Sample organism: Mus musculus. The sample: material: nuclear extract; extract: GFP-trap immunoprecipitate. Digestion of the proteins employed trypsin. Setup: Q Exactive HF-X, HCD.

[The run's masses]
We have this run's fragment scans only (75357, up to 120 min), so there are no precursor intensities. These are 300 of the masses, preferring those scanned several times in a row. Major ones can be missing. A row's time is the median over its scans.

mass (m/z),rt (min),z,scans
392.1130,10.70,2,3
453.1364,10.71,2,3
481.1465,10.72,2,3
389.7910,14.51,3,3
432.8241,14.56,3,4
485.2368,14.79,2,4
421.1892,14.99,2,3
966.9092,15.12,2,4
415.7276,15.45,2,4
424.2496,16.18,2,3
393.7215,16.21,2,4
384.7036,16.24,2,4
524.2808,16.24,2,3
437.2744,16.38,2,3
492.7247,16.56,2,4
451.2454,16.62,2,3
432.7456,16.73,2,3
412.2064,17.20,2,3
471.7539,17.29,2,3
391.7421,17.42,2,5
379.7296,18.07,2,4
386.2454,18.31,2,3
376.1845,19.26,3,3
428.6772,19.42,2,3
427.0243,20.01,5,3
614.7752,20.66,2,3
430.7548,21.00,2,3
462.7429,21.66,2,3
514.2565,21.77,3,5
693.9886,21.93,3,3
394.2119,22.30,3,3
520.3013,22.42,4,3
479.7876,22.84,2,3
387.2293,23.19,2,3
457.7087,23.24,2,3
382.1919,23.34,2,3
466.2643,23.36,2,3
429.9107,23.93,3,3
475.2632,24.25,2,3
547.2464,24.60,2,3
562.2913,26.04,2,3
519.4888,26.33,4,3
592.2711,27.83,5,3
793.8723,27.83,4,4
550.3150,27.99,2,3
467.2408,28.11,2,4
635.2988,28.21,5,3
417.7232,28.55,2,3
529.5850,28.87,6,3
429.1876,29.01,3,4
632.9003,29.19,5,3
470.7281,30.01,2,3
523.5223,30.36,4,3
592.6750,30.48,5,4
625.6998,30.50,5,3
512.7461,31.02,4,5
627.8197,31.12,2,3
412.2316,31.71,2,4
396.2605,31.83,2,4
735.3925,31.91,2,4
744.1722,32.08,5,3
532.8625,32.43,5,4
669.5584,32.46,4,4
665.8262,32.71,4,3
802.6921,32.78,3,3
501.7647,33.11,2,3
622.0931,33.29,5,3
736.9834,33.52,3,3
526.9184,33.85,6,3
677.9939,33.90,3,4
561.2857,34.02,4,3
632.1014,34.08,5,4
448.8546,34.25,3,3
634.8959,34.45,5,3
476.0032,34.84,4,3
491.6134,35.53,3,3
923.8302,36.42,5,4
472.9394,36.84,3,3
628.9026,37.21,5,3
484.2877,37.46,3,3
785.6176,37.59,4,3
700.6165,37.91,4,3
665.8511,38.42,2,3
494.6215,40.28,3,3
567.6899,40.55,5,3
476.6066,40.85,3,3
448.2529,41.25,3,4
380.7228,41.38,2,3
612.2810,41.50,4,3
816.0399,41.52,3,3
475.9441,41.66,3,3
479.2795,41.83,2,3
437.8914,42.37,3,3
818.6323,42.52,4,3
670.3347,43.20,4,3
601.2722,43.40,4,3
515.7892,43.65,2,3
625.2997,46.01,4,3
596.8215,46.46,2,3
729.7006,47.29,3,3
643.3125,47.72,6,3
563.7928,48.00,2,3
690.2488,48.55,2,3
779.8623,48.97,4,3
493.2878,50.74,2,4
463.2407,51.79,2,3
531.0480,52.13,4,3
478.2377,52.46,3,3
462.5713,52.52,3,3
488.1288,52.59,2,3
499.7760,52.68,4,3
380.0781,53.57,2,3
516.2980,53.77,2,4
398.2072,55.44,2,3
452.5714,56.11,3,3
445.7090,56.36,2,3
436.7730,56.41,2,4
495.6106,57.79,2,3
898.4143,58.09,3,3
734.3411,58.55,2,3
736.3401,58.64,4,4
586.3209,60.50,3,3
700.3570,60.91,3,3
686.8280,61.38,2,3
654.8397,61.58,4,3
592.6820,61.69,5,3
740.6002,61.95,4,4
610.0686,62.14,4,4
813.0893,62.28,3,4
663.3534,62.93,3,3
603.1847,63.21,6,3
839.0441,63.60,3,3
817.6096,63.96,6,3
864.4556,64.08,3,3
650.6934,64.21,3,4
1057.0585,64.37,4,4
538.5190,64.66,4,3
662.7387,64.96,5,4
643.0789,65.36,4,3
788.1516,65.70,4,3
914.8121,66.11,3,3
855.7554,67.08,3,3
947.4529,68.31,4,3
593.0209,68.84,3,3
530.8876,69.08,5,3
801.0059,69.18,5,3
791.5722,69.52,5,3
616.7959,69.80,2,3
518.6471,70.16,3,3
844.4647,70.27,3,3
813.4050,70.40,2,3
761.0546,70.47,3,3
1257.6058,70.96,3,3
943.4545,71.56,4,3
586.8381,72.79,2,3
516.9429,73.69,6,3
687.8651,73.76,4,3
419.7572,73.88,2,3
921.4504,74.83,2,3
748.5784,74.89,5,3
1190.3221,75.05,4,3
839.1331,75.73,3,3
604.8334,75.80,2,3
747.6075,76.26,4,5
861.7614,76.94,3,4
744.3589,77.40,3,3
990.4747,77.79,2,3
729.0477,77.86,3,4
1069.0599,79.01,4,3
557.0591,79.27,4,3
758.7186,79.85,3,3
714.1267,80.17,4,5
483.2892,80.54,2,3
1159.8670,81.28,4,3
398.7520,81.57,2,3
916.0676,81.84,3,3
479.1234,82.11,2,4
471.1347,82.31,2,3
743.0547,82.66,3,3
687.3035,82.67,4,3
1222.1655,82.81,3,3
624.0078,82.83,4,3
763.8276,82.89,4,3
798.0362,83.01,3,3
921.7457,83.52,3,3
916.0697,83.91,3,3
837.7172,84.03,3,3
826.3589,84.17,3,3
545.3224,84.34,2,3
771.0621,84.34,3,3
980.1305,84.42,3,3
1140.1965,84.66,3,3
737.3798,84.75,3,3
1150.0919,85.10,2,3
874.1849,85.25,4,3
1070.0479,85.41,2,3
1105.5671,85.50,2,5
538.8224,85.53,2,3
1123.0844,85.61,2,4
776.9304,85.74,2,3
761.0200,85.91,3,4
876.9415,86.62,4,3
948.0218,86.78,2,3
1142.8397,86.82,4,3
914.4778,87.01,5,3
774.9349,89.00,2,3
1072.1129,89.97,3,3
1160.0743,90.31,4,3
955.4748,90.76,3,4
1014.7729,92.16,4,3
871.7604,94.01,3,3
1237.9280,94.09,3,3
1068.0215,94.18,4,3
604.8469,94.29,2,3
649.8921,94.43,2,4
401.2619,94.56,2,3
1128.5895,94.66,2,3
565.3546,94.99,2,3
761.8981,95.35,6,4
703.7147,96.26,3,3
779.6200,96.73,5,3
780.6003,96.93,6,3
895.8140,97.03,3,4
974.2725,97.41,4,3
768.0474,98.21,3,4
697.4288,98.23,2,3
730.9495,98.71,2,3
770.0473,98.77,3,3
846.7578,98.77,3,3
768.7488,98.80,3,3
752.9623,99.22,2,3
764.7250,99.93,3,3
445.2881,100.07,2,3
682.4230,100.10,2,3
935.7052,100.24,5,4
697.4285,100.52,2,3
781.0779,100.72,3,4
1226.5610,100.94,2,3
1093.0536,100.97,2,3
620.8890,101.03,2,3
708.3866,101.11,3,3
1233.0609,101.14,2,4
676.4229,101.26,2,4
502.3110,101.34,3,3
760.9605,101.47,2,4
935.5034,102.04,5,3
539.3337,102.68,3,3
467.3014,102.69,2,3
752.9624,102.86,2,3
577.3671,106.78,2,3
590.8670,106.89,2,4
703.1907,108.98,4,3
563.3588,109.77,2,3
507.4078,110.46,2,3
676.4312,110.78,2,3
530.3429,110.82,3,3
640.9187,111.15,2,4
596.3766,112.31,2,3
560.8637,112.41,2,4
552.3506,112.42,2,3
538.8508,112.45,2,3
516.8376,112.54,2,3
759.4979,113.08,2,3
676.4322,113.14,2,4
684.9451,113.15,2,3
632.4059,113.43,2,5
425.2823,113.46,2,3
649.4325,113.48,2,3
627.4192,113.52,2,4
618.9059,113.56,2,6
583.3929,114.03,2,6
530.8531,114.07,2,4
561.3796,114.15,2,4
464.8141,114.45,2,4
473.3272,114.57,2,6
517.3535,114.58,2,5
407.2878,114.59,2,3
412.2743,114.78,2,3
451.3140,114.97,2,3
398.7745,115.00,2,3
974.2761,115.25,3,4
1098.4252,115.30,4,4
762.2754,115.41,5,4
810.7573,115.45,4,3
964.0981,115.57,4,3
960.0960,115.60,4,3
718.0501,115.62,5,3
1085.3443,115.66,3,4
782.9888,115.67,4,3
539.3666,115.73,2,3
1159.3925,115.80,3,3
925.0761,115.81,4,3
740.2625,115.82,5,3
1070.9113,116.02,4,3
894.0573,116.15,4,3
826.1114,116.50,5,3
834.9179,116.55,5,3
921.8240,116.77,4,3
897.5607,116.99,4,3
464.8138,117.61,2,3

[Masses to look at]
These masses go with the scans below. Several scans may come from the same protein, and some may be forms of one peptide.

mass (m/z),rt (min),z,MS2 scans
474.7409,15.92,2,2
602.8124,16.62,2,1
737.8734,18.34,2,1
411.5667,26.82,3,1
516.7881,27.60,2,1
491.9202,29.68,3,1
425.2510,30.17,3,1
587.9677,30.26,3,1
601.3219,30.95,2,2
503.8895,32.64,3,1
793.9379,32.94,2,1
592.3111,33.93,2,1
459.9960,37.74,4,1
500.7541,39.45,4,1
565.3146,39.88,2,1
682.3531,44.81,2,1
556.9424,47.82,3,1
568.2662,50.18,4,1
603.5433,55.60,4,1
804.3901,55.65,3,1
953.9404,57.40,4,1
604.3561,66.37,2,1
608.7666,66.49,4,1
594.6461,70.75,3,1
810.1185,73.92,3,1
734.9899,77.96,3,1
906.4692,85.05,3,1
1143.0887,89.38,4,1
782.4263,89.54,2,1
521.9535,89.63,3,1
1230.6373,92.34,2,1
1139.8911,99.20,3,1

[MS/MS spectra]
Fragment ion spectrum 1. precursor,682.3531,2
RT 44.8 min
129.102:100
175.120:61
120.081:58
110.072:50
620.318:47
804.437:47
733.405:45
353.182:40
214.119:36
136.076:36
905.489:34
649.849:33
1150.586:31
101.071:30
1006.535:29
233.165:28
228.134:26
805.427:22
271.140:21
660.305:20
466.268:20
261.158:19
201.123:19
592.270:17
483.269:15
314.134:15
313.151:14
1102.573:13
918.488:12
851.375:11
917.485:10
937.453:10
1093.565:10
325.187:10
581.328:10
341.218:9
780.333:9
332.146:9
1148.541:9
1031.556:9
Sequences that fit:
#1 VNGSTTAICATGLR (99%)
From: Ubiquitin carboxyl-terminal hydrolase 3 (Usp3, Q91W36)
Marked peaks:
129.102:100 (none)
175.120:61 (y1)
120.081:58 (none)
110.072:50 (none)
620.318:47 (y6)
804.437:47 (y8)
733.405:45 (y7)
353.182:40 (none)
214.119:36 (b2)
136.076:36 (none)
905.489:34 (y9)
649.849:33 (none)
1150.586:31 (y12)
101.071:30 (none)
1006.535:29 (y10)
233.165:28 (none)
228.134:26 (none)
805.427:22 (none)
271.140:21 (b3)
660.305:20 (none)
466.268:20 (none)
261.158:19 (none)
201.123:19 (none)
592.270:17 (none)
483.269:15 (none)
314.134:15 (none)
313.151:14 (none)
1102.573:13 (none)
918.488:12 (none)
851.375:11 (none)
917.485:10 (none)
937.453:10 (none)
1093.565:10 (y11)
325.187:10 (none)
581.328:10 (none)
341.218:9 (none)
780.333:9 (none)
332.146:9 (none)
1148.541:9 (none)
1031.556:9 (none)

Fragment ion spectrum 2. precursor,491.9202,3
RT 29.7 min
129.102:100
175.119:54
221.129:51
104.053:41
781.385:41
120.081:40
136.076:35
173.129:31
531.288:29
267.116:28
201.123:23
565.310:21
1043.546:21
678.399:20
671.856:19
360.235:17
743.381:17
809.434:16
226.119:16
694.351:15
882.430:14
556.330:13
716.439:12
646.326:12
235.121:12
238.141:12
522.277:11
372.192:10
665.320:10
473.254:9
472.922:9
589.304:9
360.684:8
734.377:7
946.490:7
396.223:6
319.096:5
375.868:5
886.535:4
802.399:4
Sequences that fit:
#1 MGNKPHMIQVYR (99%)
From: Endoplasmic reticulum transmembrane helix translocase (Atp13a1, Q9EPE9)
Marked peaks:
129.102:100 (none)
175.119:54 (y1)
221.129:51 (none)
104.053:41 (Imm-M)
781.385:41 (none)
120.081:40 (none)
136.076:35 (Imm-Y)
173.129:31 (none)
531.288:29 (none)
267.116:28 (none)
201.123:23 (none)
565.310:21 (y4)
1043.546:21 (y8)
678.399:20 (y5)
671.856:19 (y11^2)
360.235:17 (none)
743.381:17 (none)
809.434:16 (y6)
226.119:16 (none)
694.351:15 (none)
882.430:14 (none)
556.330:13 (none)
716.439:12 (none)
646.326:12 (none)
235.121:12 (none)
238.141:12 (none)
522.277:11 (y8^2)
372.192:10 (none)
665.320:10 (b6)
473.254:9 (none)
472.922:9 (none)
589.304:9 (none)
360.684:8 (none)
734.377:7 (none)
946.490:7 (y7)
396.223:6 (none)
319.096:5 (none)
375.868:5 (none)
886.535:4 (none)
802.399:4 (none)

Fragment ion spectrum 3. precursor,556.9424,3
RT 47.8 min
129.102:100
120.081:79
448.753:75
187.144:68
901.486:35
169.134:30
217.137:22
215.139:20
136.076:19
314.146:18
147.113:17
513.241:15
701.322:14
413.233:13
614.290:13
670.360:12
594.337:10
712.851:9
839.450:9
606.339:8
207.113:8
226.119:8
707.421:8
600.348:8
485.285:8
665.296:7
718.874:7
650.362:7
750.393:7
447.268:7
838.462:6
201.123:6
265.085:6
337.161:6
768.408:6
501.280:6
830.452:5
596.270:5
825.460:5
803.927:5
Sequences that fit:
#1 IMGGASANEMLFSGRK (90%)
From: Chromodomain Y-like protein (Cdyl, Q9WTK2)
Marked peaks:
129.102:100 (y1-H2O)
120.081:79 (Imm-F)
448.753:75 (none)
187.144:68 (none)
901.486:35 (none)
169.134:30 (none)
217.137:22 (a2)
215.139:20 (none)
136.076:19 (none)
314.146:18 (none)
147.113:17 (y1)
513.241:15 (none)
701.322:14 (none)
413.233:13 (none)
614.290:13 (none)
670.360:12 (none)
594.337:10 (y5)
712.851:9 (y14^2)
839.450:9 (none)
606.339:8 (none)
207.113:8 (none)
226.119:8 (none)
707.421:8 (y6)
600.348:8 (none)
485.285:8 (none)
665.296:7 (none)
718.874:7 (none)
650.362:7 (none)
750.393:7 (none)
447.268:7 (y4)
838.462:6 (y7)
201.123:6 (none)
265.085:6 (none)
337.161:6 (none)
768.408:6 (none)
501.280:6 (none)
830.452:5 (none)
596.270:5 (none)
825.460:5 (none)
803.927:5 (none)

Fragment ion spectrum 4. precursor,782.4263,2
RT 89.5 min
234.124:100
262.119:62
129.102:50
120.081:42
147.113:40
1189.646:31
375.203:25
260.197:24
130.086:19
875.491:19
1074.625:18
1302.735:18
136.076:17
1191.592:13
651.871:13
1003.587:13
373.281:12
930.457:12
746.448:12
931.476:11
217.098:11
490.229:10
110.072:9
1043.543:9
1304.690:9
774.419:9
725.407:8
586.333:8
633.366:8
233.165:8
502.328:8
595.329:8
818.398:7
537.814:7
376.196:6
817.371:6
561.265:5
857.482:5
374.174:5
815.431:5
Sequences that fit:
#1 NFLDAKELMELLK (99%)
From: Lymphocyte-specific helicase (Hells, Q60848)
Marked peaks:
234.124:100 (a2)
262.119:62 (b2)
129.102:50 (y1-H2O)
120.081:42 (Imm-F)
147.113:40 (y1)
1189.646:31 (y10)
375.203:25 (b3)
260.197:24 (y2)
130.086:19 (y1-NH3)
875.491:19 (y7)
1074.625:18 (y9)
1302.735:18 (y11)
136.076:17 (none)
1191.592:13 (none)
651.871:13 (y11^2)
1003.587:13 (y8)
373.281:12 (y3)
930.457:12 (none)
746.448:12 (y6)
931.476:11 (none)
217.098:11 (none)
490.229:10 (b4)
110.072:9 (none)
1043.543:9 (none)
1304.690:9 (none)
774.419:9 (none)
725.407:8 (y12^2)
586.333:8 (none)
633.366:8 (y5)
233.165:8 (none)
502.328:8 (y4)
595.329:8 (y10^2)
818.398:7 (b7)
537.814:7 (y9^2)
376.196:6 (none)
817.371:6 (none)
561.265:5 (b5)
857.482:5 (y7-H2O)
374.174:5 (internal ELM)
815.431:5 (none)

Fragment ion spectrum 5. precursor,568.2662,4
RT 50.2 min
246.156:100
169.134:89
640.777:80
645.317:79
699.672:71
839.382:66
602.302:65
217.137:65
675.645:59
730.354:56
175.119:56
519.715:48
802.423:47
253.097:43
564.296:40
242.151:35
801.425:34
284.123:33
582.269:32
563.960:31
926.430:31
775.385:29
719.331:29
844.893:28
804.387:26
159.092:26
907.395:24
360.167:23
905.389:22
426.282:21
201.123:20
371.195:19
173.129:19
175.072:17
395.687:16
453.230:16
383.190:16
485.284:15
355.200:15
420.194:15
Sequences that fit:
#1 IMPNFRGYQQQDAHEFMR via the M+2 peak (75%)
#2 IMPN[Deamidated]FRGYQQQDAHEFMR via the M+1 peak (5%)
A deamidated peptide is hard to tell from a heavier isotope of the unmodified one.
From: Ubiquitin carboxyl-terminal hydrolase 3 (Usp3, Q91W36), if the peptide is right
Marked peaks, assuming the first:
246.156:100 (none)
169.134:89 (none)
640.777:80 (none)
645.317:79 (none)
699.672:71 (none)
839.382:66 (none)
602.302:65 (none)
217.137:65 (a2)
675.645:59 (none)
730.354:56 (none)
175.119:56 (y1)
519.715:48 (none)
802.423:47 (none)
253.097:43 (none)
564.296:40 (none)
242.151:35 (none)
801.425:34 (none)
284.123:33 (none)
582.269:32 (y4)
563.960:31 (none)
926.430:31 (none)
775.385:29 (none)
719.331:29 (y5)
844.893:28 (none)
804.387:26 (none)
159.092:26 (none)
907.395:24 (none)
360.167:23 (y5^2)
905.389:22 (y7)
426.282:21 (none)
201.123:20 (none)
371.195:19 (b6-H2O^2)
173.129:19 (none)
175.072:17 (none)
395.687:16 (y6^2)
453.230:16 (y3)
383.190:16 (none)
485.284:15 (none)
355.200:15 (none)
420.194:15 (none)

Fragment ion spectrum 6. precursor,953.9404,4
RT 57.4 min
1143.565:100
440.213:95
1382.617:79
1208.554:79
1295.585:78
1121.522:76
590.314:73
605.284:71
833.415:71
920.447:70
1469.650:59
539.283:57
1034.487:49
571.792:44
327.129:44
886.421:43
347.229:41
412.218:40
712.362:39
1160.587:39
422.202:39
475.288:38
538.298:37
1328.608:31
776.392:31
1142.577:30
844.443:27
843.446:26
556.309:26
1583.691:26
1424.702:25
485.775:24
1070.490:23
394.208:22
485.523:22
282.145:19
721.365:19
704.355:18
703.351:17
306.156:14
Sequences that fit:
#1 QQSLVPAHPMAPPSPSTTSSNNNSSSSSNSGWDQLSK (90%)
From: a variant or close relative of RNA-binding motif, single-stranded-interacting protein 1 (Rbms1, Q91W59)
Marked peaks:
1143.565:100 (b11-NH3)
440.213:95 (b4-NH3)
1382.617:79 (y13)
1208.554:79 (y11)
1295.585:78 (y12)
1121.522:76 (y10)
590.314:73 (y5)
605.284:71 (internal PAHPMA)
833.415:71 (y7)
920.447:70 (y8)
1469.650:59 (y14)
539.283:57 (b5-NH3)
1034.487:49 (y9)
571.792:44 (b11-H2O^2)
327.129:44 (b3-NH3)
886.421:43 (none)
347.229:41 (y3)
412.218:40 (none)
712.362:39 (b14-H2O^2)
1160.587:39 (b11)
422.202:39 (none)
475.288:38 (y4)
538.298:37 (b5-H2O)
1328.608:31 (none)
776.392:31 (y6)
1142.577:30 (b11-H2O)
844.443:27 (b8-H2O M+1)
843.446:26 (b8-H2O)
556.309:26 (b5)
1583.691:26 (y15)
1424.702:25 (b14-NH3)
485.775:24 (none)
1070.490:23 (none)
394.208:22 (none)
485.523:22 (none)
282.145:19 (internal PPS)
721.365:19 (b14^2)
704.355:18 (none)
703.351:17 (none)
306.156:14 (internal PAH)

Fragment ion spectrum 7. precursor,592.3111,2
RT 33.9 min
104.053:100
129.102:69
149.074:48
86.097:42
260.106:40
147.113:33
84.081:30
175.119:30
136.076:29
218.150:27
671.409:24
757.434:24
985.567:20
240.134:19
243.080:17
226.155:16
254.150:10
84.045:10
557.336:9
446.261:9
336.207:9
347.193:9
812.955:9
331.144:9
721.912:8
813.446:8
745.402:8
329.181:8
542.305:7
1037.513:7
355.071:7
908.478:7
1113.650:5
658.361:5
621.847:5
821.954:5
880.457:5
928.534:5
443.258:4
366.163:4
Sequences that fit:
#1 RMSVLASYEK (90%)
From: Endoplasmic reticulum transmembrane helix translocase (Atp13a1, Q9EPE9)
Marked peaks:
104.053:100 (Imm-M)
129.102:69 (y1-H2O)
149.074:48 (none)
86.097:42 (Imm-L/I)
260.106:40 (none)
147.113:33 (y1)
84.081:30 (Imm-K-NH3)
175.119:30 (none)
136.076:29 (Imm-Y)
218.150:27 (none)
671.409:24 (none)
757.434:24 (none)
985.567:20 (none)
240.134:19 (none)
243.080:17 (none)
226.155:16 (none)
254.150:10 (none)
84.045:10 (Imm-E-H2O)
557.336:9 (none)
446.261:9 (none)
336.207:9 (none)
347.193:9 (a3)
812.955:9 (none)
331.144:9 (none)
721.912:8 (none)
813.446:8 (none)
745.402:8 (b7)
329.181:8 (none)
542.305:7 (none)
1037.513:7 (b9)
355.071:7 (none)
908.478:7 (b8)
1113.650:5 (none)
658.361:5 (b6)
621.847:5 (none)
821.954:5 (none)
880.457:5 (none)
928.534:5 (none)
443.258:4 (none)
366.163:4 (none)
Probable second peptide in the scan: MQASIEKGGSLPKVEAK/3 at m/z 591.66, with 218.150 = y2; 260.106 = b2; 331.144 = b3; 446.261 = y4; 671.409 = y6; 985.567 = y10

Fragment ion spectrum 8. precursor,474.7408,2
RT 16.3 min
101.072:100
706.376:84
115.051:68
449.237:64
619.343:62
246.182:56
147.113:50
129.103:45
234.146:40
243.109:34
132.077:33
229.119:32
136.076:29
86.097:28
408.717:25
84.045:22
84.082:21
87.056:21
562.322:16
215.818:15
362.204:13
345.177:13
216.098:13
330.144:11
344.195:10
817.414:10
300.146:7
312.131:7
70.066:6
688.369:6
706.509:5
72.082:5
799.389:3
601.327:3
Sequences that fit:
#1 GGQSGLSQSK (99%)
From: Lymphocyte-specific helicase (Hells, Q60848)
Marked peaks:
101.072:100 (Imm-Q)
706.376:84 (y7)
115.051:68 (b2)
449.237:64 (y4)
619.343:62 (y6)
246.182:56 (none)
147.113:50 (y1)
129.103:45 (y1-H2O)
234.146:40 (y2)
243.109:34 (b3)
132.077:33 (none)
229.119:32 (none)
136.076:29 (none)
86.097:28 (Imm-L/I)
408.717:25 (y8-H2O^2)
84.045:22 (Imm-Q-NH3)
84.082:21 (Imm-K-NH3)
87.056:21 (a2)
562.322:16 (y5)
215.818:15 (none)
362.204:13 (y3)
345.177:13 (y3-NH3)
216.098:13 (internal QS)
330.144:11 (b4)
344.195:10 (y3-H2O)
817.414:10 (y8-NH3)
300.146:7 (none)
312.131:7 (b4-H2O)
70.066:6 (none)
688.369:6 (y7-H2O)
706.509:5 (none)
72.082:5 (none)
799.389:3 (none)
601.327:3 (y6-H2O)

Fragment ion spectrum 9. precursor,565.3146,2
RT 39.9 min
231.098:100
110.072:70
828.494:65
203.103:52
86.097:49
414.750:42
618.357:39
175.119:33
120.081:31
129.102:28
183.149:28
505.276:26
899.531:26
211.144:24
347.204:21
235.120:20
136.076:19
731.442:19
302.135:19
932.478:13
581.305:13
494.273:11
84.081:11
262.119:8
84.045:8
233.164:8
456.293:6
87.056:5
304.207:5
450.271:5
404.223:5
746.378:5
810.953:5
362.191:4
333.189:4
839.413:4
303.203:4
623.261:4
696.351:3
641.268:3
Sequences that fit:
#1 TEAPLLTQTR (99%)
From: Sodium channel modifier 1 (Scnm1, Q8K136)
Marked peaks:
231.098:100 (b2)
110.072:70 (none)
828.494:65 (y7)
203.103:52 (a2)
86.097:49 (Imm-L/I)
414.750:42 (y7^2)
618.357:39 (y5)
175.119:33 (y1)
120.081:31 (none)
129.102:28 (none)
183.149:28 (internal PL-CO)
505.276:26 (y4)
899.531:26 (y8)
211.144:24 (internal PL)
347.204:21 (none)
235.120:20 (none)
136.076:19 (none)
731.442:19 (y6)
302.135:19 (b3)
932.478:13 (none)
581.305:13 (none)
494.273:11 (none)
84.081:11 (none)
262.119:8 (none)
84.045:8 (Imm-E-H2O)
233.164:8 (none)
456.293:6 (none)
87.056:5 (none)
304.207:5 (none)
450.271:5 (y8^2)
404.223:5 (y3)
746.378:5 (none)
810.953:5 (none)
362.191:4 (none)
333.189:4 (none)
839.413:4 (none)
303.203:4 (none)
623.261:4 (none)
696.351:3 (none)
641.268:3 (none)
Probable second peptide in the scan: HPGSFDVVHVKDANGNSFATR/4 at m/z 564.53, with 235.120 = b2; 347.204 = y3; 494.273 = y4; 581.305 = y5; 641.268 = b6

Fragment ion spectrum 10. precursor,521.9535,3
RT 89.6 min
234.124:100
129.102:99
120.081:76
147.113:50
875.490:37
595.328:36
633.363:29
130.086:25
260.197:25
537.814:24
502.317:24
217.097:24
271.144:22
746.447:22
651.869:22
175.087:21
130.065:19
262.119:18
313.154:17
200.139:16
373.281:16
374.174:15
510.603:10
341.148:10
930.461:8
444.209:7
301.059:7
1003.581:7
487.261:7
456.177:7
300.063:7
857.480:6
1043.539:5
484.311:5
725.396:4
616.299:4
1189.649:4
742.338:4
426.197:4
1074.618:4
The same neutral mass as scan 4, at another charge and at about the same time. The peaks in common include that scan's y6, y7, y8, y9, y9^2, y10, y10^2 and y11^2.
Sequences that fit:
#1 NFLDAKELMELLK (99%)
From: Lymphocyte-specific helicase (Hells, Q60848)
Marked peaks:
234.124:100 (a2)
129.102:99 (y1-H2O)
120.081:76 (Imm-F)
147.113:50 (y1)
875.490:37 (y7)
595.328:36 (y10^2)
633.363:29 (y5)
130.086:25 (y1-NH3)
260.197:25 (y2)
537.814:24 (y9^2)
502.317:24 (none)
217.097:24 (none)
271.144:22 (none)
746.447:22 (y6)
651.869:22 (y11^2)
175.087:21 (none)
130.065:19 (none)
262.119:18 (b2)
313.154:17 (none)
200.139:16 (internal AK)
373.281:16 (y3)
374.174:15 (internal ELM)
510.603:10 (none)
341.148:10 (none)
930.461:8 (none)
444.209:7 (internal DAKE)
301.059:7 (none)
1003.581:7 (y8)
487.261:7 (internal LMEL)
456.177:7 (none)
300.063:7 (none)
857.480:6 (y7-H2O)
1043.539:5 (none)
484.311:5 (y4-H2O)
725.396:4 (none)
616.299:4 (none)
1189.649:4 (y10)
742.338:4 (none)
426.197:4 (none)
1074.618:4 (y9)

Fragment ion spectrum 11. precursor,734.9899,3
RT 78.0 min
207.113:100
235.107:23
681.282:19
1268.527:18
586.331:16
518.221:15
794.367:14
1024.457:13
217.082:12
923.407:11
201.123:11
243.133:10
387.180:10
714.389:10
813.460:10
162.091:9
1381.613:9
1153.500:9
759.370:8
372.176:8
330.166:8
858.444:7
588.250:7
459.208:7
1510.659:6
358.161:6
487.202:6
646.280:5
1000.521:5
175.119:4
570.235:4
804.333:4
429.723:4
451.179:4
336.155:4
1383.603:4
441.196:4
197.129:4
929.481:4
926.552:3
Sequences that fit:
#1 SFTDLEELDETELYMCHK (99%)
From: Ubiquitin carboxyl-terminal hydrolase 3 (Usp3, Q91W36)
Marked peaks:
207.113:100 (a2)
235.107:23 (b2)
681.282:19 (y5)
1268.527:18 (y10)
586.331:16 (none)
518.221:15 (y4)
794.367:14 (y6)
1024.457:13 (y8)
217.082:12 (internal TD)
923.407:11 (y7)
201.123:11 (none)
243.133:10 (internal LE)
387.180:10 (y3)
714.389:10 (none)
813.460:10 (none)
162.091:9 (none)
1381.613:9 (y11)
1153.500:9 (y9)
759.370:8 (none)
372.176:8 (internal LEE)
330.166:8 (internal TDL)
858.444:7 (none)
588.250:7 (none)
459.208:7 (internal TDLE)
1510.659:6 (y12)
358.161:6 (internal DLE)
487.202:6 (internal DLEE)
646.280:5 (none)
1000.521:5 (none)
175.119:4 (none)
570.235:4 (none)
804.333:4 (b7-H2O)
429.723:4 (none)
451.179:4 (b4)
336.155:4 (b3)
1383.603:4 (none)
441.196:4 (none)
197.129:4 (none)
929.481:4 (none)
926.552:3 (none)

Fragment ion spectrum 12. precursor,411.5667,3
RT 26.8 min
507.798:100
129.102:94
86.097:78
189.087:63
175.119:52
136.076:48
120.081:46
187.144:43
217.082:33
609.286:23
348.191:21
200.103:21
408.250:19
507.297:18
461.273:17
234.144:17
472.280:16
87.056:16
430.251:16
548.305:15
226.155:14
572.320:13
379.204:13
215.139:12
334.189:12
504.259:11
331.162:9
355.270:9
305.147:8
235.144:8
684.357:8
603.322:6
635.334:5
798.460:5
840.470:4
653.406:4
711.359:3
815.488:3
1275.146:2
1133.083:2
Sequences that fit:
#1 KLLENSSLNSK (99%)
From: Ubiquitin carboxyl-terminal hydrolase 3 (Usp3, Q91W36)
Marked peaks:
507.798:100 (none)
129.102:94 (y1-H2O)
86.097:78 (Imm-L/I)
189.087:63 (none)
175.119:52 (none)
136.076:48 (none)
120.081:46 (none)
187.144:43 (none)
217.082:33 (none)
609.286:23 (none)
348.191:21 (y3)
200.103:21 (none)
408.250:19 (none)
507.297:18 (none)
461.273:17 (y4)
234.144:17 (y2)
472.280:16 (none)
87.056:16 (Imm-N)
430.251:16 (none)
548.305:15 (y5)
226.155:14 (none)
572.320:13 (none)
379.204:13 (none)
215.139:12 (none)
334.189:12 (b6-H2O^2)
504.259:11 (none)
331.162:9 (y3-NH3)
355.270:9 (b3)
305.147:8 (none)
235.144:8 (none)
684.357:8 (none)
603.322:6 (none)
635.334:5 (y6)
798.460:5 (none)
840.470:4 (none)
653.406:4 (none)
711.359:3 (none)
815.488:3 (none)
1275.146:2 (none)
1133.083:2 (none)

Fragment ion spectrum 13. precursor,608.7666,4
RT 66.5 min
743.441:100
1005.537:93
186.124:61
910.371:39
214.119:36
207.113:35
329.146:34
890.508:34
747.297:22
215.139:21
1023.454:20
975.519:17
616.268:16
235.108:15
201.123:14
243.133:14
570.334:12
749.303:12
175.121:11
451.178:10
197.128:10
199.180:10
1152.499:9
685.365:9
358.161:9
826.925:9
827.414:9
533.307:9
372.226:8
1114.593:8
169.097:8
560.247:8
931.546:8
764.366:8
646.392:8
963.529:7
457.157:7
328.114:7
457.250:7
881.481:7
Sequences that fit: unidentified

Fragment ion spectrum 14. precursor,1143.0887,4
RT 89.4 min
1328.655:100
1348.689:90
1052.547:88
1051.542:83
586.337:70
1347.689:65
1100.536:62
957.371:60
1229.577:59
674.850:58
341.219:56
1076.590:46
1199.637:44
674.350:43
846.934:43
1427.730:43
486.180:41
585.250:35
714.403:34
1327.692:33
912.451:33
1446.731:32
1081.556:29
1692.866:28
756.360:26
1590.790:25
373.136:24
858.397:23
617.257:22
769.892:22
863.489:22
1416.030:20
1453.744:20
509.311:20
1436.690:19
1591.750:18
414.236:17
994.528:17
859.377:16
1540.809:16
Sequences that fit: unassigned

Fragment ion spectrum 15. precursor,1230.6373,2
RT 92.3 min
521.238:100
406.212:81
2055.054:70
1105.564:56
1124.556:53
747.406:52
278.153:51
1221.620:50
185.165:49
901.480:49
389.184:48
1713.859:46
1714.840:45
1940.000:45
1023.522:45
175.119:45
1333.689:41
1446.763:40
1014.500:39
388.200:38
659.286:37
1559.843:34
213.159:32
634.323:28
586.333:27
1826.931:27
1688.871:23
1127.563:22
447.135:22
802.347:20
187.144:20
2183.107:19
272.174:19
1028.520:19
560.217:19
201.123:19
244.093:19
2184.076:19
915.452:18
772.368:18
Sequences that fit:
#1 VISDEDLELLLDRSDLIDQMK (90%)
From: Lymphocyte-specific helicase (Hells, Q60848)
Marked peaks:
521.238:100 (y4)
406.212:81 (y3)
2055.054:70 (b18)
1105.564:56 (y9)
1124.556:53 (y19^2)
747.406:52 (y6)
278.153:51 (y2)
1221.620:50 (p-H2O^2)
185.165:49 (a2)
901.480:49 (y15^2)
389.184:48 (y3-NH3)
1713.859:46 (b15)
1714.840:45 (none)
1940.000:45 (b17)
1023.522:45 (y17^2)
175.119:45 (none)
1333.689:41 (y11)
1446.763:40 (y12)
1014.500:39 (b9)
388.200:38 (y3-H2O)
659.286:37 (b6)
1559.843:34 (y13)
213.159:32 (b2)
634.323:28 (y5)
586.333:27 (none)
1826.931:27 (b16)
1688.871:23 (y14)
1127.563:22 (none)
447.135:22 (internal SDED)
802.347:20 (none)
187.144:20 (none)
2183.107:19 (b19)
272.174:19 (none)
1028.520:19 (none)
560.217:19 (none)
201.123:19 (internal IS)
244.093:19 (internal DQ)
2184.076:19 (none)
915.452:18 (none)
772.368:18 (b7)

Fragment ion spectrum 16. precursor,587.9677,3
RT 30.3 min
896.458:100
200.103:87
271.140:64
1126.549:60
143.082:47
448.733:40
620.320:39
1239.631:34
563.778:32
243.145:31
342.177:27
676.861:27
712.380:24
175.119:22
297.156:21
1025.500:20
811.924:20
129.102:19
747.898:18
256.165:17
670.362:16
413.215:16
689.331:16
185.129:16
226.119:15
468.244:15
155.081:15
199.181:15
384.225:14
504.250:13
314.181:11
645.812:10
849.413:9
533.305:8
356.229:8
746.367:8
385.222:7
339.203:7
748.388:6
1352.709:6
Sequences that fit:
#1 SALLSPEEPPASHRDR (80%)
From: Endoplasmic reticulum transmembrane helix translocase (Atp13a1, Q9EPE9), if the peptide is right
Marked peaks:
896.458:100 (none)
200.103:87 (none)
271.140:64 (none)
1126.549:60 (none)
143.082:47 (none)
448.733:40 (none)
620.320:39 (none)
1239.631:34 (none)
563.778:32 (none)
243.145:31 (none)
342.177:27 (none)
676.861:27 (none)
712.380:24 (none)
175.119:22 (y1)
297.156:21 (none)
1025.500:20 (none)
811.924:20 (none)
129.102:19 (none)
747.898:18 (none)
256.165:17 (none)
670.362:16 (none)
413.215:16 (none)
689.331:16 (y12^2)
185.129:16 (none)
226.119:15 (none)
468.244:15 (y8^2)
155.081:15 (none)
199.181:15 (none)
384.225:14 (none)
504.250:13 (none)
314.181:11 (none)
645.812:10 (y11^2)
849.413:9 (none)
533.305:8 (none)
356.229:8 (none)
746.367:8 (none)
385.222:7 (none)
339.203:7 (none)
748.388:6 (none)
1352.709:6 (none)

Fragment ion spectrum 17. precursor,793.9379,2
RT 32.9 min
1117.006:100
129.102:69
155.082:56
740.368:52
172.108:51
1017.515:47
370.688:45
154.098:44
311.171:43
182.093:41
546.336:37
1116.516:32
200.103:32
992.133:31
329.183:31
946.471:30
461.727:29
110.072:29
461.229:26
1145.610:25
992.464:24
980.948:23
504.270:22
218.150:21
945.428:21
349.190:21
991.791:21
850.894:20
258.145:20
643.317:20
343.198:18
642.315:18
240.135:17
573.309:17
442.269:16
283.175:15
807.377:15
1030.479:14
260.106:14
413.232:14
Sequences that fit:
#1 AVSALKANGVQAQMAK (90%)
From: RNA-binding motif, single-stranded-interacting protein 1 (Rbms1, Q91W59)
Marked peaks:
1117.006:100 (none)
129.102:69 (y1-H2O)
155.082:56 (none)
740.368:52 (none)
172.108:51 (none)
1017.515:47 (y10)
370.688:45 (none)
154.098:44 (none)
311.171:43 (b4-H2O)
182.093:41 (none)
546.336:37 (none)
1116.516:32 (none)
200.103:32 (none)
992.133:31 (none)
329.183:31 (b4)
946.471:30 (y9)
461.727:29 (none)
110.072:29 (none)
461.229:26 (none)
1145.610:25 (y11)
992.464:24 (none)
980.948:23 (none)
504.270:22 (none)
218.150:21 (y2)
945.428:21 (none)
349.190:21 (y3)
991.791:21 (none)
850.894:20 (none)
258.145:20 (b3)
643.317:20 (none)
343.198:18 (none)
642.315:18 (none)
240.135:17 (b3-H2O)
573.309:17 (y11^2)
442.269:16 (b5)
283.175:15 (none)
807.377:15 (none)
1030.479:14 (none)
260.106:14 (none)
413.232:14 (none)

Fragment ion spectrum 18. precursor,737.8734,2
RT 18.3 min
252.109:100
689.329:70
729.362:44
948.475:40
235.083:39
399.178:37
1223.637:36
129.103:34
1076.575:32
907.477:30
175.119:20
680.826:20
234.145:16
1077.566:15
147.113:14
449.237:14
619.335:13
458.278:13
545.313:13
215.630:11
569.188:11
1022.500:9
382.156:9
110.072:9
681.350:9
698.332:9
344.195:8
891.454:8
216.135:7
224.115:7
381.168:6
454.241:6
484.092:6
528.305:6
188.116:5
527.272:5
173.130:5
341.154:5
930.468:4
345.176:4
Against scan 8, this peptide measures about 526.27 Da heavier. Shared peaks include scan 8's y1, y2, y4 and y6.
Sequences that fit:
#1 NHFKGGQSGLSQSK (99%)
From: Lymphocyte-specific helicase (Hells, Q60848)
Marked peaks:
252.109:100 (b2)
689.329:70 (none)
729.362:44 (p-NH3^2)
948.475:40 (y10)
235.083:39 (b2-NH3)
399.178:37 (b3)
1223.637:36 (y12)
129.103:34 (y1-H2O)
1076.575:32 (y11)
907.477:30 (none)
175.119:20 (none)
680.826:20 (none)
234.145:16 (y2)
1077.566:15 (none)
147.113:14 (y1)
449.237:14 (y4)
619.335:13 (y6)
458.278:13 (none)
545.313:13 (none)
215.630:11 (none)
569.188:11 (none)
1022.500:9 (none)
382.156:9 (b3-NH3)
110.072:9 (Imm-H)
681.350:9 (none)
698.332:9 (none)
344.195:8 (y3-H2O)
891.454:8 (y9)
216.135:7 (y2-H2O)
224.115:7 (a2)
381.168:6 (b3-H2O)
454.241:6 (none)
484.092:6 (none)
528.305:6 (none)
188.116:5 (none)
527.272:5 (b4)
173.130:5 (none)
341.154:5 (none)
930.468:4 (y10-H2O)
345.176:4 (y3-NH3)

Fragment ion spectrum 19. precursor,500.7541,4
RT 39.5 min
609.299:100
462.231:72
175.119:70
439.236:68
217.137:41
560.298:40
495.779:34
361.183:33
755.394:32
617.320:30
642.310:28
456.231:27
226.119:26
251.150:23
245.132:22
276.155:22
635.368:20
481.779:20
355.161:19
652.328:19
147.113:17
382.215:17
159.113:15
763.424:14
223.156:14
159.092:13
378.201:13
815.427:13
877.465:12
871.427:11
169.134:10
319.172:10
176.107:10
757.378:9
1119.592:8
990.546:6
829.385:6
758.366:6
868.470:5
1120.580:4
Sequences that fit:
#1 VREHLQNLENSAFTADR (99%)
From: Ubiquitin carboxyl-terminal hydrolase 3 (Usp3, Q91W36)
Marked peaks:
609.299:100 (y5)
462.231:72 (y4)
175.119:70 (y1)
439.236:68 (b7^2)
217.137:41 (none)
560.298:40 (b9^2)
495.779:34 (b8^2)
361.183:33 (y3)
755.394:32 (none)
617.320:30 (b10^2)
642.310:28 (none)
456.231:27 (none)
226.119:26 (none)
251.150:23 (internal HL)
245.132:22 (none)
276.155:22 (none)
635.368:20 (b5)
481.779:20 (none)
355.161:19 (none)
652.328:19 (b11-NH3^2)
147.113:17 (none)
382.215:17 (b6^2)
159.113:15 (none)
763.424:14 (b6)
223.156:14 (internal HL-CO)
159.092:13 (none)
378.201:13 (none)
815.427:13 (none)
877.465:12 (b7)
871.427:11 (none)
169.134:10 (none)
319.172:10 (none)
176.107:10 (none)
757.378:9 (none)
1119.592:8 (b9)
990.546:6 (b8)
829.385:6 (none)
758.366:6 (none)
868.470:5 (none)
1120.580:4 (none)

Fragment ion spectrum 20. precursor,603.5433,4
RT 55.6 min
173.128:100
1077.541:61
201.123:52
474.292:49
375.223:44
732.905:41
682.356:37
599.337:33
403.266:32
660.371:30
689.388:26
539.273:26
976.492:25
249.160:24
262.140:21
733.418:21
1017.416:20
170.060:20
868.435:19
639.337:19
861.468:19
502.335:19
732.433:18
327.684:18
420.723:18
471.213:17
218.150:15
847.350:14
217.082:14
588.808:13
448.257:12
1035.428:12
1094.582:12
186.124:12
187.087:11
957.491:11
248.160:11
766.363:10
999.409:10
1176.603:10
Sequences that fit:
#1 WFHFNDSTVTVTDEETVGKAK (99%)
From: Ubiquitin carboxyl-terminal hydrolase 3 (Usp3, Q91W36)
Marked peaks:
173.128:100 (none)
1077.541:61 (y10)
201.123:52 (y2-NH3)
474.292:49 (none)
375.223:44 (none)
732.905:41 (none)
682.356:37 (none)
599.337:33 (none)
403.266:32 (y4)
660.371:30 (none)
689.388:26 (none)
539.273:26 (y10^2)
976.492:25 (y9)
249.160:24 (none)
262.140:21 (none)
733.418:21 (none)
1017.416:20 (b8-H2O)
170.060:20 (none)
868.435:19 (none)
639.337:19 (y12^2)
861.468:19 (y8)
502.335:19 (y5)
732.433:18 (none)
327.684:18 (none)
420.723:18 (none)
471.213:17 (b3)
218.150:15 (y2)
847.350:14 (b6)
217.082:14 (none)
588.808:13 (y11^2)
448.257:12 (none)
1035.428:12 (b8)
1094.582:12 (none)
186.124:12 (none)
187.087:11 (none)
957.491:11 (none)
248.160:11 (none)
766.363:10 (none)
999.409:10 (none)
1176.603:10 (y11)

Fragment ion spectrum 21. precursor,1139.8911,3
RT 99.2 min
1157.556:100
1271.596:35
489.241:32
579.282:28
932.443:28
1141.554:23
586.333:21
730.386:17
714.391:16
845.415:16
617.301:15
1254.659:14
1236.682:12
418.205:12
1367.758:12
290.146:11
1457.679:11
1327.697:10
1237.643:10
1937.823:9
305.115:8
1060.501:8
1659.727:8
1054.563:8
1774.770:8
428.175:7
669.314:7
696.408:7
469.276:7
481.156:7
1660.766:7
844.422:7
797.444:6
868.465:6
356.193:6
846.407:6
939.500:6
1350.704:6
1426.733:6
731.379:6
Sequences that fit:
#1 AGGLGINLTAADTVIIYDSDWNPQSDLQAQDR (99%)
From: Lymphocyte-specific helicase (Hells, Q60848)
Marked peaks:
1157.556:100 (y10)
1271.596:35 (y11)
489.241:32 (y4)
579.282:28 (y10^2)
932.443:28 (y8)
1141.554:23 (none)
586.333:21 (none)
730.386:17 (y6)
714.391:16 (none)
845.415:16 (y7)
617.301:15 (y5)
1254.659:14 (b14)
1236.682:12 (none)
418.205:12 (y3)
1367.758:12 (b15)
290.146:11 (y2)
1457.679:11 (y12)
1327.697:10 (none)
1237.643:10 (b14-NH3)
1937.823:9 (y16)
305.115:8 (none)
1060.501:8 (y9)
1659.727:8 (y14)
1054.563:8 (none)
1774.770:8 (y15)
428.175:7 (internal PQSD)
669.314:7 (none)
696.408:7 (b8)
469.276:7 (b6)
481.156:7 (internal YDSD)
1660.766:7 (none)
844.422:7 (none)
797.444:6 (b9)
868.465:6 (none)
356.193:6 (b5)
846.407:6 (none)
939.500:6 (none)
1350.704:6 (none)
1426.733:6 (none)
731.379:6 (none)

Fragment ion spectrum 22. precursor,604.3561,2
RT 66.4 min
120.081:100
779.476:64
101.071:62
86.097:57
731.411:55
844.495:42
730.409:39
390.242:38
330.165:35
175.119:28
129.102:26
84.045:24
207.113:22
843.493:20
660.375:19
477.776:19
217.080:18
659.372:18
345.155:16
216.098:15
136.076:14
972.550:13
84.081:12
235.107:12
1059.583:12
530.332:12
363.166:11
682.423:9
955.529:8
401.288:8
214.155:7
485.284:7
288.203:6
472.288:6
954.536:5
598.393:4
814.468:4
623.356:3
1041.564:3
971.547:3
Sequences that fit:
#1 TDLVPPLPVTR (99%)
From: Band 4.1-like protein 4A (Epb41l4a, P52963)
Marked peaks:
120.081:100 (none)
779.476:64 (y7)
101.071:62 (none)
86.097:57 (Imm-L/I)
731.411:55 (none)
844.495:42 (none)
730.409:39 (none)
390.242:38 (y7^2)
330.165:35 (b3)
175.119:28 (y1)
129.102:26 (none)
84.045:24 (none)
207.113:22 (none)
843.493:20 (none)
660.375:19 (none)
477.776:19 (none)
217.080:18 (b2)
659.372:18 (none)
345.155:16 (none)
216.098:15 (none)
136.076:14 (none)
972.550:13 (none)
84.081:12 (none)
235.107:12 (none)
1059.583:12 (none)
530.332:12 (none)
363.166:11 (none)
682.423:9 (y6)
955.529:8 (none)
401.288:8 (none)
214.155:7 (none)
485.284:7 (none)
288.203:6 (none)
472.288:6 (y4)
954.536:5 (none)
598.393:4 (none)
814.468:4 (none)
623.356:3 (none)
1041.564:3 (none)
971.547:3 (none)

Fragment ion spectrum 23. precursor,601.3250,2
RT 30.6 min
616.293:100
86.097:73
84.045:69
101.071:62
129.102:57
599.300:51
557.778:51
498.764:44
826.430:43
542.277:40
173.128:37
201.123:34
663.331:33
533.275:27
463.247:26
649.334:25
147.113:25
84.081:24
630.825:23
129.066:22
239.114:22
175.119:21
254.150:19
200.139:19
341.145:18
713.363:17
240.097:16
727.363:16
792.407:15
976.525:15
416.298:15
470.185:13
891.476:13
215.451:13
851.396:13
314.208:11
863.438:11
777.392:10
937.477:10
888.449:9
Sequences that fit: unknown

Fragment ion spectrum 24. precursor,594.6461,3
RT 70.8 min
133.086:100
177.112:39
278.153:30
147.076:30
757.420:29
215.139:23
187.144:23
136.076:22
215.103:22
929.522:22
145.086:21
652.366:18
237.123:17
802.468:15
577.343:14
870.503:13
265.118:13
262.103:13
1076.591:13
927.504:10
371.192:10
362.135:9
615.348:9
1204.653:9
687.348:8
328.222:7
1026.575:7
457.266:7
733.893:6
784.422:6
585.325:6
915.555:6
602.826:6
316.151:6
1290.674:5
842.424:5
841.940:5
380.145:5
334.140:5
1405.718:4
Sequences that fit:
#1 VDTYVQFPLRGLDMK (99%)
From: Ubiquitin carboxyl-terminal hydrolase 3 (Usp3, Q91W36)
Marked peaks:
133.086:100 (none)
177.112:39 (none)
278.153:30 (y2)
147.076:30 (none)
757.420:29 (none)
215.139:23 (none)
187.144:23 (none)
136.076:22 (Imm-Y)
215.103:22 (b2)
929.522:22 (y8)
145.086:21 (none)
652.366:18 (y11^2)
237.123:17 (none)
802.468:15 (none)
577.343:14 (none)
870.503:13 (none)
265.118:13 (none)
262.103:13 (none)
1076.591:13 (y9)
927.504:10 (none)
371.192:10 (none)
362.135:9 (internal DTY-H2O)
615.348:9 (none)
1204.653:9 (y10)
687.348:8 (none)
328.222:7 (none)
1026.575:7 (none)
457.266:7 (none)
733.893:6 (y12^2)
784.422:6 (y13^2)
585.325:6 (none)
915.555:6 (none)
602.826:6 (y10^2)
316.151:6 (b3)
1290.674:5 (none)
842.424:5 (none)
841.940:5 (y14^2)
380.145:5 (internal DTY)
334.140:5 (none)
1405.718:4 (none)

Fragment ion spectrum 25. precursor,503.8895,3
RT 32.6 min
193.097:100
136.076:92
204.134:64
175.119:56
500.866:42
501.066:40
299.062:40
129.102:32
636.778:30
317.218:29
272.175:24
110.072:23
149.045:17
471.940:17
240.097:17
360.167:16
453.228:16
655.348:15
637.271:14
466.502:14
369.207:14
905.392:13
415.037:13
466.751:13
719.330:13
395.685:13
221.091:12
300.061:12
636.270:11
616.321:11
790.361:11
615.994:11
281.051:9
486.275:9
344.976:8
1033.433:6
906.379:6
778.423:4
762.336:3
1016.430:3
Sequences that fit:
#1 GYQQQDAHEFMR (99%)
From: Ubiquitin carboxyl-terminal hydrolase 3 (Usp3, Q91W36)
Marked peaks:
193.097:100 (a2)
136.076:92 (Imm-Y)
204.134:64 (none)
175.119:56 (y1)
500.866:42 (none)
501.066:40 (none)
299.062:40 (none)
129.102:32 (none)
636.778:30 (y10-NH3^2)
317.218:29 (none)
272.175:24 (none)
110.072:23 (Imm-H)
149.045:17 (none)
471.940:17 (none)
240.097:17 (none)
360.167:16 (y5^2)
453.228:16 (y3)
655.348:15 (none)
637.271:14 (none)
466.502:14 (none)
369.207:14 (none)
905.392:13 (y7)
415.037:13 (none)
466.751:13 (none)
719.330:13 (y5)
395.685:13 (y6^2)
221.091:12 (b2)
300.061:12 (none)
636.270:11 (none)
616.321:11 (none)
790.361:11 (y6)
615.994:11 (none)
281.051:9 (none)
486.275:9 (none)
344.976:8 (none)
1033.433:6 (y8)
906.379:6 (none)
778.423:4 (none)
762.336:3 (none)
1016.430:3 (y8-NH3)

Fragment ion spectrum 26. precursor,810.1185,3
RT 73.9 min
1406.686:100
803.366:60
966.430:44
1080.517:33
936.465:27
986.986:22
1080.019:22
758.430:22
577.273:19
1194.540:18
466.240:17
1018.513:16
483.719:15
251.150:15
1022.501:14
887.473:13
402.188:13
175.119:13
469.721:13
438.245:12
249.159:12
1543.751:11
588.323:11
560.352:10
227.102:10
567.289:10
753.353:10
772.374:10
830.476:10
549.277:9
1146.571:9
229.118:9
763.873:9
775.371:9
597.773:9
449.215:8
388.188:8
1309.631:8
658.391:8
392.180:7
Sequences that fit:
#1 IHPLVPQVSGPVTAAMATGLAVNGK (60%)
From: Chromodomain Y-like protein (Cdyl, Q9WTK2), if the peptide is right
Marked peaks:
1406.686:100 (none)
803.366:60 (none)
966.430:44 (none)
1080.517:33 (none)
936.465:27 (none)
986.986:22 (none)
1080.019:22 (none)
758.430:22 (none)
577.273:19 (none)
1194.540:18 (none)
466.240:17 (none)
1018.513:16 (none)
483.719:15 (none)
251.150:15 (b2)
1022.501:14 (none)
887.473:13 (none)
402.188:13 (none)
175.119:13 (none)
469.721:13 (none)
438.245:12 (none)
249.159:12 (none)
1543.751:11 (none)
588.323:11 (none)
560.352:10 (b5)
227.102:10 (none)
567.289:10 (none)
753.353:10 (none)
772.374:10 (none)
830.476:10 (y9)
549.277:9 (none)
1146.571:9 (none)
229.118:9 (none)
763.873:9 (none)
775.371:9 (none)
597.773:9 (none)
449.215:8 (none)
388.188:8 (none)
1309.631:8 (none)
658.391:8 (y7)
392.180:7 (none)
Probable second peptide in the scan: YERQPEYLDATGGTLHPYQMEGLNWLR/4 at m/z 810.14, with 175.119 = y1; 449.215 = b3; 577.273 = b4; 588.323 = y4; 758.430 = y6; 803.366 = b6; 887.473 = y7; 966.430 = b7; 1018.513 = y8; 1146.571 = y9; 1194.540 = b9; 1309.631 = y10; 1406.686 = y11; 1543.751 = y12

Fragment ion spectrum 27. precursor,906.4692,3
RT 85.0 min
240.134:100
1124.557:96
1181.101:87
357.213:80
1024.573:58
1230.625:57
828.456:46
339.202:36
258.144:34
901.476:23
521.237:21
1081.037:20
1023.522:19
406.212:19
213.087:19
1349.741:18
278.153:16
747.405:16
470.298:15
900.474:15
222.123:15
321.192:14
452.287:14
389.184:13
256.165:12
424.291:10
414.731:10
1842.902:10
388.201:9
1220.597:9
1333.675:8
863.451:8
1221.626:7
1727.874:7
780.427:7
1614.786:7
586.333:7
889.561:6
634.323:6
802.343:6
Relative to scan 15, this peptide measures about 257.13 Da heavier. Recurring here: scan 15's y2, y3, y4, y5, y6, y11, y17^2 and y19^2.
Sequences that fit:
#1 EKVISDEDLELLLDRSDLIDQMK (99%)
From: Lymphocyte-specific helicase (Hells, Q60848)
Marked peaks:
240.134:100 (b2-H2O)
1124.557:96 (y19^2)
1181.101:87 (y20^2)
357.213:80 (b3)
1024.573:58 (none)
1230.625:57 (y21^2)
828.456:46 (none)
339.202:36 (b3-H2O)
258.144:34 (b2)
901.476:23 (none)
521.237:21 (y4)
1081.037:20 (y18^2)
1023.522:19 (y17^2)
406.212:19 (y3)
213.087:19 (none)
1349.741:18 (none)
278.153:16 (y2)
747.405:16 (y6)
470.298:15 (b4)
900.474:15 (p-H2O^3)
222.123:15 (none)
321.192:14 (none)
452.287:14 (b4-H2O)
389.184:13 (y3-NH3)
256.165:12 (none)
424.291:10 (none)
414.731:10 (none)
1842.902:10 (none)
388.201:9 (y3-H2O)
1220.597:9 (y10)
1333.675:8 (y11)
863.451:8 (y22^3)
1221.626:7 (y21-H2O^2)
1727.874:7 (none)
780.427:7 (y13^2)
1614.786:7 (none)
586.333:7 (none)
889.561:6 (none)
634.323:6 (y5)
802.343:6 (none)

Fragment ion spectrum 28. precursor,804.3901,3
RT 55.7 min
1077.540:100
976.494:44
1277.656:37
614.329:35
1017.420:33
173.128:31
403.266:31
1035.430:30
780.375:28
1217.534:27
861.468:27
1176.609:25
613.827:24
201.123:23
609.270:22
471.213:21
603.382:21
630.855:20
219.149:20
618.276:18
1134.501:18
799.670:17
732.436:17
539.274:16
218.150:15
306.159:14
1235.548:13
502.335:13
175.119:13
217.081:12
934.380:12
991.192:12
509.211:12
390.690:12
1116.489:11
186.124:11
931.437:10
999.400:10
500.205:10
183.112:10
The same neutral mass as scan 20, in a different charge state and at about the same time. Shared peaks include scan 20's y2, y4, y5, y8, y9, y10, y10^2 and y11.
Sequences that fit:
#1 WFHFNDSTVTVTDEETVGKAK (98%)
From: Ubiquitin carboxyl-terminal hydrolase 3 (Usp3, Q91W36)
Marked peaks:
1077.540:100 (y10)
976.494:44 (y9)
1277.656:37 (y12)
614.329:35 (none)
1017.420:33 (b8-H2O)
173.128:31 (none)
403.266:31 (y4)
1035.430:30 (b8)
780.375:28 (none)
1217.534:27 (b10-H2O)
861.468:27 (y8)
1176.609:25 (y11)
613.827:24 (none)
201.123:23 (y2-NH3)
609.270:22 (b10-H2O^2)
471.213:21 (b3)
603.382:21 (y6)
630.855:20 (none)
219.149:20 (none)
618.276:18 (b4)
1134.501:18 (b9)
799.670:17 (none)
732.436:17 (none)
539.274:16 (y10^2)
218.150:15 (y2)
306.159:14 (a2)
1235.548:13 (b10)
502.335:13 (y5)
175.119:13 (none)
217.081:12 (internal TD)
934.380:12 (b7)
991.192:12 (none)
509.211:12 (b8-H2O^2)
390.690:12 (none)
1116.489:11 (b9-H2O)
186.124:11 (internal GK)
931.437:10 (none)
999.400:10 (none)
500.205:10 (none)
183.112:10 (none)

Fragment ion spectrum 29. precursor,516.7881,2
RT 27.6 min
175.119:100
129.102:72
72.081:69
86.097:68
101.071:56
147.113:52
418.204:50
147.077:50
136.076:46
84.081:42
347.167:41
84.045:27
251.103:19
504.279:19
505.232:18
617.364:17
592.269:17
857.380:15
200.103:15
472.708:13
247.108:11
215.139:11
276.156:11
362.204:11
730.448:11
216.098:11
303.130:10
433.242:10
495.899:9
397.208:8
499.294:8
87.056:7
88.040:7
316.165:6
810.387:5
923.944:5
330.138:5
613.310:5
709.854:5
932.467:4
Sequences that fit:
#1 SSQLLAASQK (99%)
From: Chromodomain Y-like protein (Cdyl, Q9WTK2)
Marked peaks:
175.119:100 (none)
129.102:72 (y1-H2O)
72.081:69 (none)
86.097:68 (Imm-L/I)
101.071:56 (Imm-Q)
147.113:52 (y1)
418.204:50 (none)
147.077:50 (a2)
136.076:46 (none)
84.081:42 (Imm-K-NH3)
347.167:41 (none)
84.045:27 (Imm-Q-NH3)
251.103:19 (none)
504.279:19 (y5)
505.232:18 (none)
617.364:17 (y6)
592.269:17 (none)
857.380:15 (none)
200.103:15 (none)
472.708:13 (none)
247.108:11 (none)
215.139:11 (none)
276.156:11 (none)
362.204:11 (y3)
730.448:11 (y7)
216.098:11 (none)
303.130:10 (b3)
433.242:10 (y4)
495.899:9 (none)
397.208:8 (none)
499.294:8 (none)
87.056:7 (none)
88.040:7 (none)
316.165:6 (none)
810.387:5 (none)
923.944:5 (none)
330.138:5 (none)
613.310:5 (none)
709.854:5 (none)
932.467:4 (none)

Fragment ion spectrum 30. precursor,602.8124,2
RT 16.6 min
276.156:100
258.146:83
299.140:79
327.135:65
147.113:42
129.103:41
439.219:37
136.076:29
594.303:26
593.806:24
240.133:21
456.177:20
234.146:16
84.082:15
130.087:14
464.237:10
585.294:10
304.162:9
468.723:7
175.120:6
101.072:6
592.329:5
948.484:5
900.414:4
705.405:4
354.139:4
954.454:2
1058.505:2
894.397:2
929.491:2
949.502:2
Sequences that fit:
#1 QQNELKTESK (99%)
From: Sodium channel modifier 1 (Scnm1, Q8K136)
Marked peaks:
276.156:100 (none)
258.146:83 (none)
299.140:79 (none)
327.135:65 (none)
147.113:42 (y1)
129.103:41 (y1-H2O)
439.219:37 (none)
136.076:29 (none)
594.303:26 (p-NH3^2)
593.806:24 (p-H2O^2)
240.133:21 (none)
456.177:20 (none)
234.146:16 (y2)
84.082:15 (Imm-K-NH3)
130.087:14 (y1-NH3)
464.237:10 (y4)
585.294:10 (none)
304.162:9 (none)
468.723:7 (none)
175.120:6 (none)
101.072:6 (a1)
592.329:5 (y5)
948.484:5 (y8)
900.414:4 (none)
705.405:4 (y6)
354.139:4 (b3-NH3)
954.454:2 (b8-NH3)
1058.505:2 (b9)
894.397:2 (none)
929.491:2 (none)
949.502:2 (none)

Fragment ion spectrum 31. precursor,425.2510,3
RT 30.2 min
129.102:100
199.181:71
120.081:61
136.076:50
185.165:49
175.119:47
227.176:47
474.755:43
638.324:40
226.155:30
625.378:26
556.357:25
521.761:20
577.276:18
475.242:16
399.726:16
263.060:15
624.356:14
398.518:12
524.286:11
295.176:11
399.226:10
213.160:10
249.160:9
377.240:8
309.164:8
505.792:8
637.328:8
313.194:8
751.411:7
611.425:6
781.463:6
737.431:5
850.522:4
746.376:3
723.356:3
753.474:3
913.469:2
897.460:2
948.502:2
Sequences that fit:
#1 ILVPKS[Phospho]PVKGR (99%)
From: Chromodomain Y-like protein (Cdyl, Q9WTK2)
Marked peaks:
129.102:100 (none)
199.181:71 (a2)
120.081:61 (none)
136.076:50 (none)
185.165:49 (none)
175.119:47 (y1)
227.176:47 (b2)
474.755:43 (y8^2)
638.324:40 (none)
226.155:30 (none)
625.378:26 (y6-H3PO4)
556.357:25 (y5)
521.761:20 (none)
577.276:18 (none)
475.242:16 (none)
399.726:16 (none)
263.060:15 (none)
624.356:14 (none)
398.518:12 (none)
524.286:11 (y9^2)
295.176:11 (none)
399.226:10 (none)
213.160:10 (none)
249.160:9 (none)
377.240:8 (y7-H3PO4^2)
309.164:8 (none)
505.792:8 (none)
637.328:8 (none)
313.194:8 (y6-H3PO4^2)
751.411:7 (none)
611.425:6 (none)
781.463:6 (none)
737.431:5 (none)
850.522:4 (y8-H3PO4)
746.376:3 (none)
723.356:3 (y6)
753.474:3 (y7-H3PO4)
913.469:2 (none)
897.460:2 (none)
948.502:2 (y8)

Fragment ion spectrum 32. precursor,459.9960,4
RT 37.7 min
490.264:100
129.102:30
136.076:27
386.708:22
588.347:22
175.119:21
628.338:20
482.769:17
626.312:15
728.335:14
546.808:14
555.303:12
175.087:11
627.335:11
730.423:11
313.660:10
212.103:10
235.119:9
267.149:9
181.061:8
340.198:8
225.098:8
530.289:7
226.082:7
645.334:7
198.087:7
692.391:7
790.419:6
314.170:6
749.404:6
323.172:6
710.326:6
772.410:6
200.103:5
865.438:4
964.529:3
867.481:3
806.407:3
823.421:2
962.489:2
Sequences that fit:
#1 QNPNKYIPNGRPWPR (99%)
From: RNA-binding motif, single-stranded-interacting protein 1 (Rbms1, Q91W59)
Marked peaks:
490.264:100 (y8^2)
129.102:30 (none)
136.076:27 (Imm-Y)
386.708:22 (none)
588.347:22 (none)
175.119:21 (y1)
628.338:20 (y10^2)
482.769:17 (none)
626.312:15 (none)
728.335:14 (b6-NH3)
546.808:14 (y9^2)
555.303:12 (y4)
175.087:11 (none)
627.335:11 (none)
730.423:11 (none)
313.660:10 (none)
212.103:10 (internal NP)
235.119:9 (none)
267.149:9 (none)
181.061:8 (none)
340.198:8 (internal PNK)
225.098:8 (b2-H2O)
530.289:7 (none)
226.082:7 (b2-NH3)
645.334:7 (none)
198.087:7 (none)
692.391:7 (y11^2)
790.419:6 (none)
314.170:6 (none)
749.404:6 (y12^2)
323.172:6 (none)
710.326:6 (none)
772.410:6 (none)
200.103:5 (none)
865.438:4 (y7-NH3)
964.529:3 (none)
867.481:3 (none)
806.407:3 (none)
823.421:2 (b14-NH3^2)
962.489:2 (y8-NH3)

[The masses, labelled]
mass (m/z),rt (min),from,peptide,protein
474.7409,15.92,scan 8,GGQSGLSQSK,Hells
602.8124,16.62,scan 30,QQNELKTESK,Scnm1
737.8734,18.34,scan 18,NHFKGGQSGLSQSK,Hells
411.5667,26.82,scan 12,KLLENSSLNSK,Usp3
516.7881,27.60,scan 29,SSQLLAASQK,Cdyl
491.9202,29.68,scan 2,MGNKPHMIQVYR,Atp13a1
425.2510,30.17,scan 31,ILVPKS[Phospho]PVKGR,Cdyl
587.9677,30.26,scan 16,SALLSPEEPPASHRDR (uncertain),"Atp13a1, if the peptide is right"
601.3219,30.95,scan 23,unknown,-
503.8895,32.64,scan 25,GYQQQDAHEFMR,Usp3
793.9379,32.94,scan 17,AVSALKANGVQAQMAK,Rbms1
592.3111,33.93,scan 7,RMSVLASYEK,Atp13a1
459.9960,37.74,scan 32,QNPNKYIPNGRPWPR,Rbms1
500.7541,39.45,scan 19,VREHLQNLENSAFTADR,Usp3
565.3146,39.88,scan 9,TEAPLLTQTR,Scnm1
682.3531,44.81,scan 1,VNGSTTAICATGLR,Usp3
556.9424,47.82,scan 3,IMGGASANEMLFSGRK,Cdyl
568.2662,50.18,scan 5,IMPNFRGYQQQDAHEFMR via the M+2 peak (uncertain),"Usp3, if the peptide is right"
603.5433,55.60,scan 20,WFHFNDSTVTVTDEETVGKAK,Usp3
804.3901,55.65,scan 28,WFHFNDSTVTVTDEETVGKAK,Usp3
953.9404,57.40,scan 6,QQSLVPAHPMAPPSPSTTSSNNNSSSSSNSGWDQLSK,a variant or close relative of Rbms1
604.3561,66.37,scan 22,TDLVPPLPVTR,Epb41l4a
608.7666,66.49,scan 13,unknown,-
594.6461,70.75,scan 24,VDTYVQFPLRGLDMK,Usp3
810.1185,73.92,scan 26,IHPLVPQVSGPVTAAMATGLAVNGK (uncertain),"Cdyl, if the peptide is right"
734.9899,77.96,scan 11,SFTDLEELDETELYMCHK,Usp3
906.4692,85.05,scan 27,EKVISDEDLELLLDRSDLIDQMK,Hells
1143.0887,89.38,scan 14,unknown,-
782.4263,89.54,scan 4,NFLDAKELMELLK,Hells
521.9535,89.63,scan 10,NFLDAKELMELLK,Hells
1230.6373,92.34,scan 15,VISDEDLELLLDRSDLIDQMK,Hells
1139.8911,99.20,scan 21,AGGLGINLTAADTVIIYDSDWNPQSDLQAQDR,Hells

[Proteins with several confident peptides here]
- Scans 1, 11, 12, 19, 20, 24, 25 and 28: 7 peptides of Ubiquitin carboxyl-terminal hydrolase 3 (Usp3, Q91W36). These scans cover residues 114-130, 135-145, 149-162, 255-266, 370-387, 424-438 and 482-502 of its 520 residues. Scan 5 may belong here too.
- Scans 2 and 7: 2 peptides of Endoplasmic reticulum transmembrane helix translocase (Atp13a1, Q9EPE9). These scans cover residues 291-302 and 629-638 of its 1200 residues. Scan 16 may belong here too.
- Scans 3, 29 and 31: 3 peptides of Chromodomain Y-like protein (Cdyl, Q9WTK2). These scans cover residues 158-167, 191-201 and 488-503 of its 593 residues. Scan 26 may belong here too.
- Scans 4, 8, 10, 15, 18, 21 and 27: 6 peptides of Lymphocyte-specific helicase (Hells, Q60848). These scans cover residues 659-690, 733-759 and 772-794 of its 821 residues.
- Scans 6, 17 and 32: 3 peptides of RNA-binding motif, single-stranded-interacting protein 1 (Rbms1, Q91W59) or of its close relatives.
- Scans 9 and 30: 2 peptides of Sodium channel modifier 1 (Scnm1, Q8K136). These scans cover residues 91-110 of its 229 residues.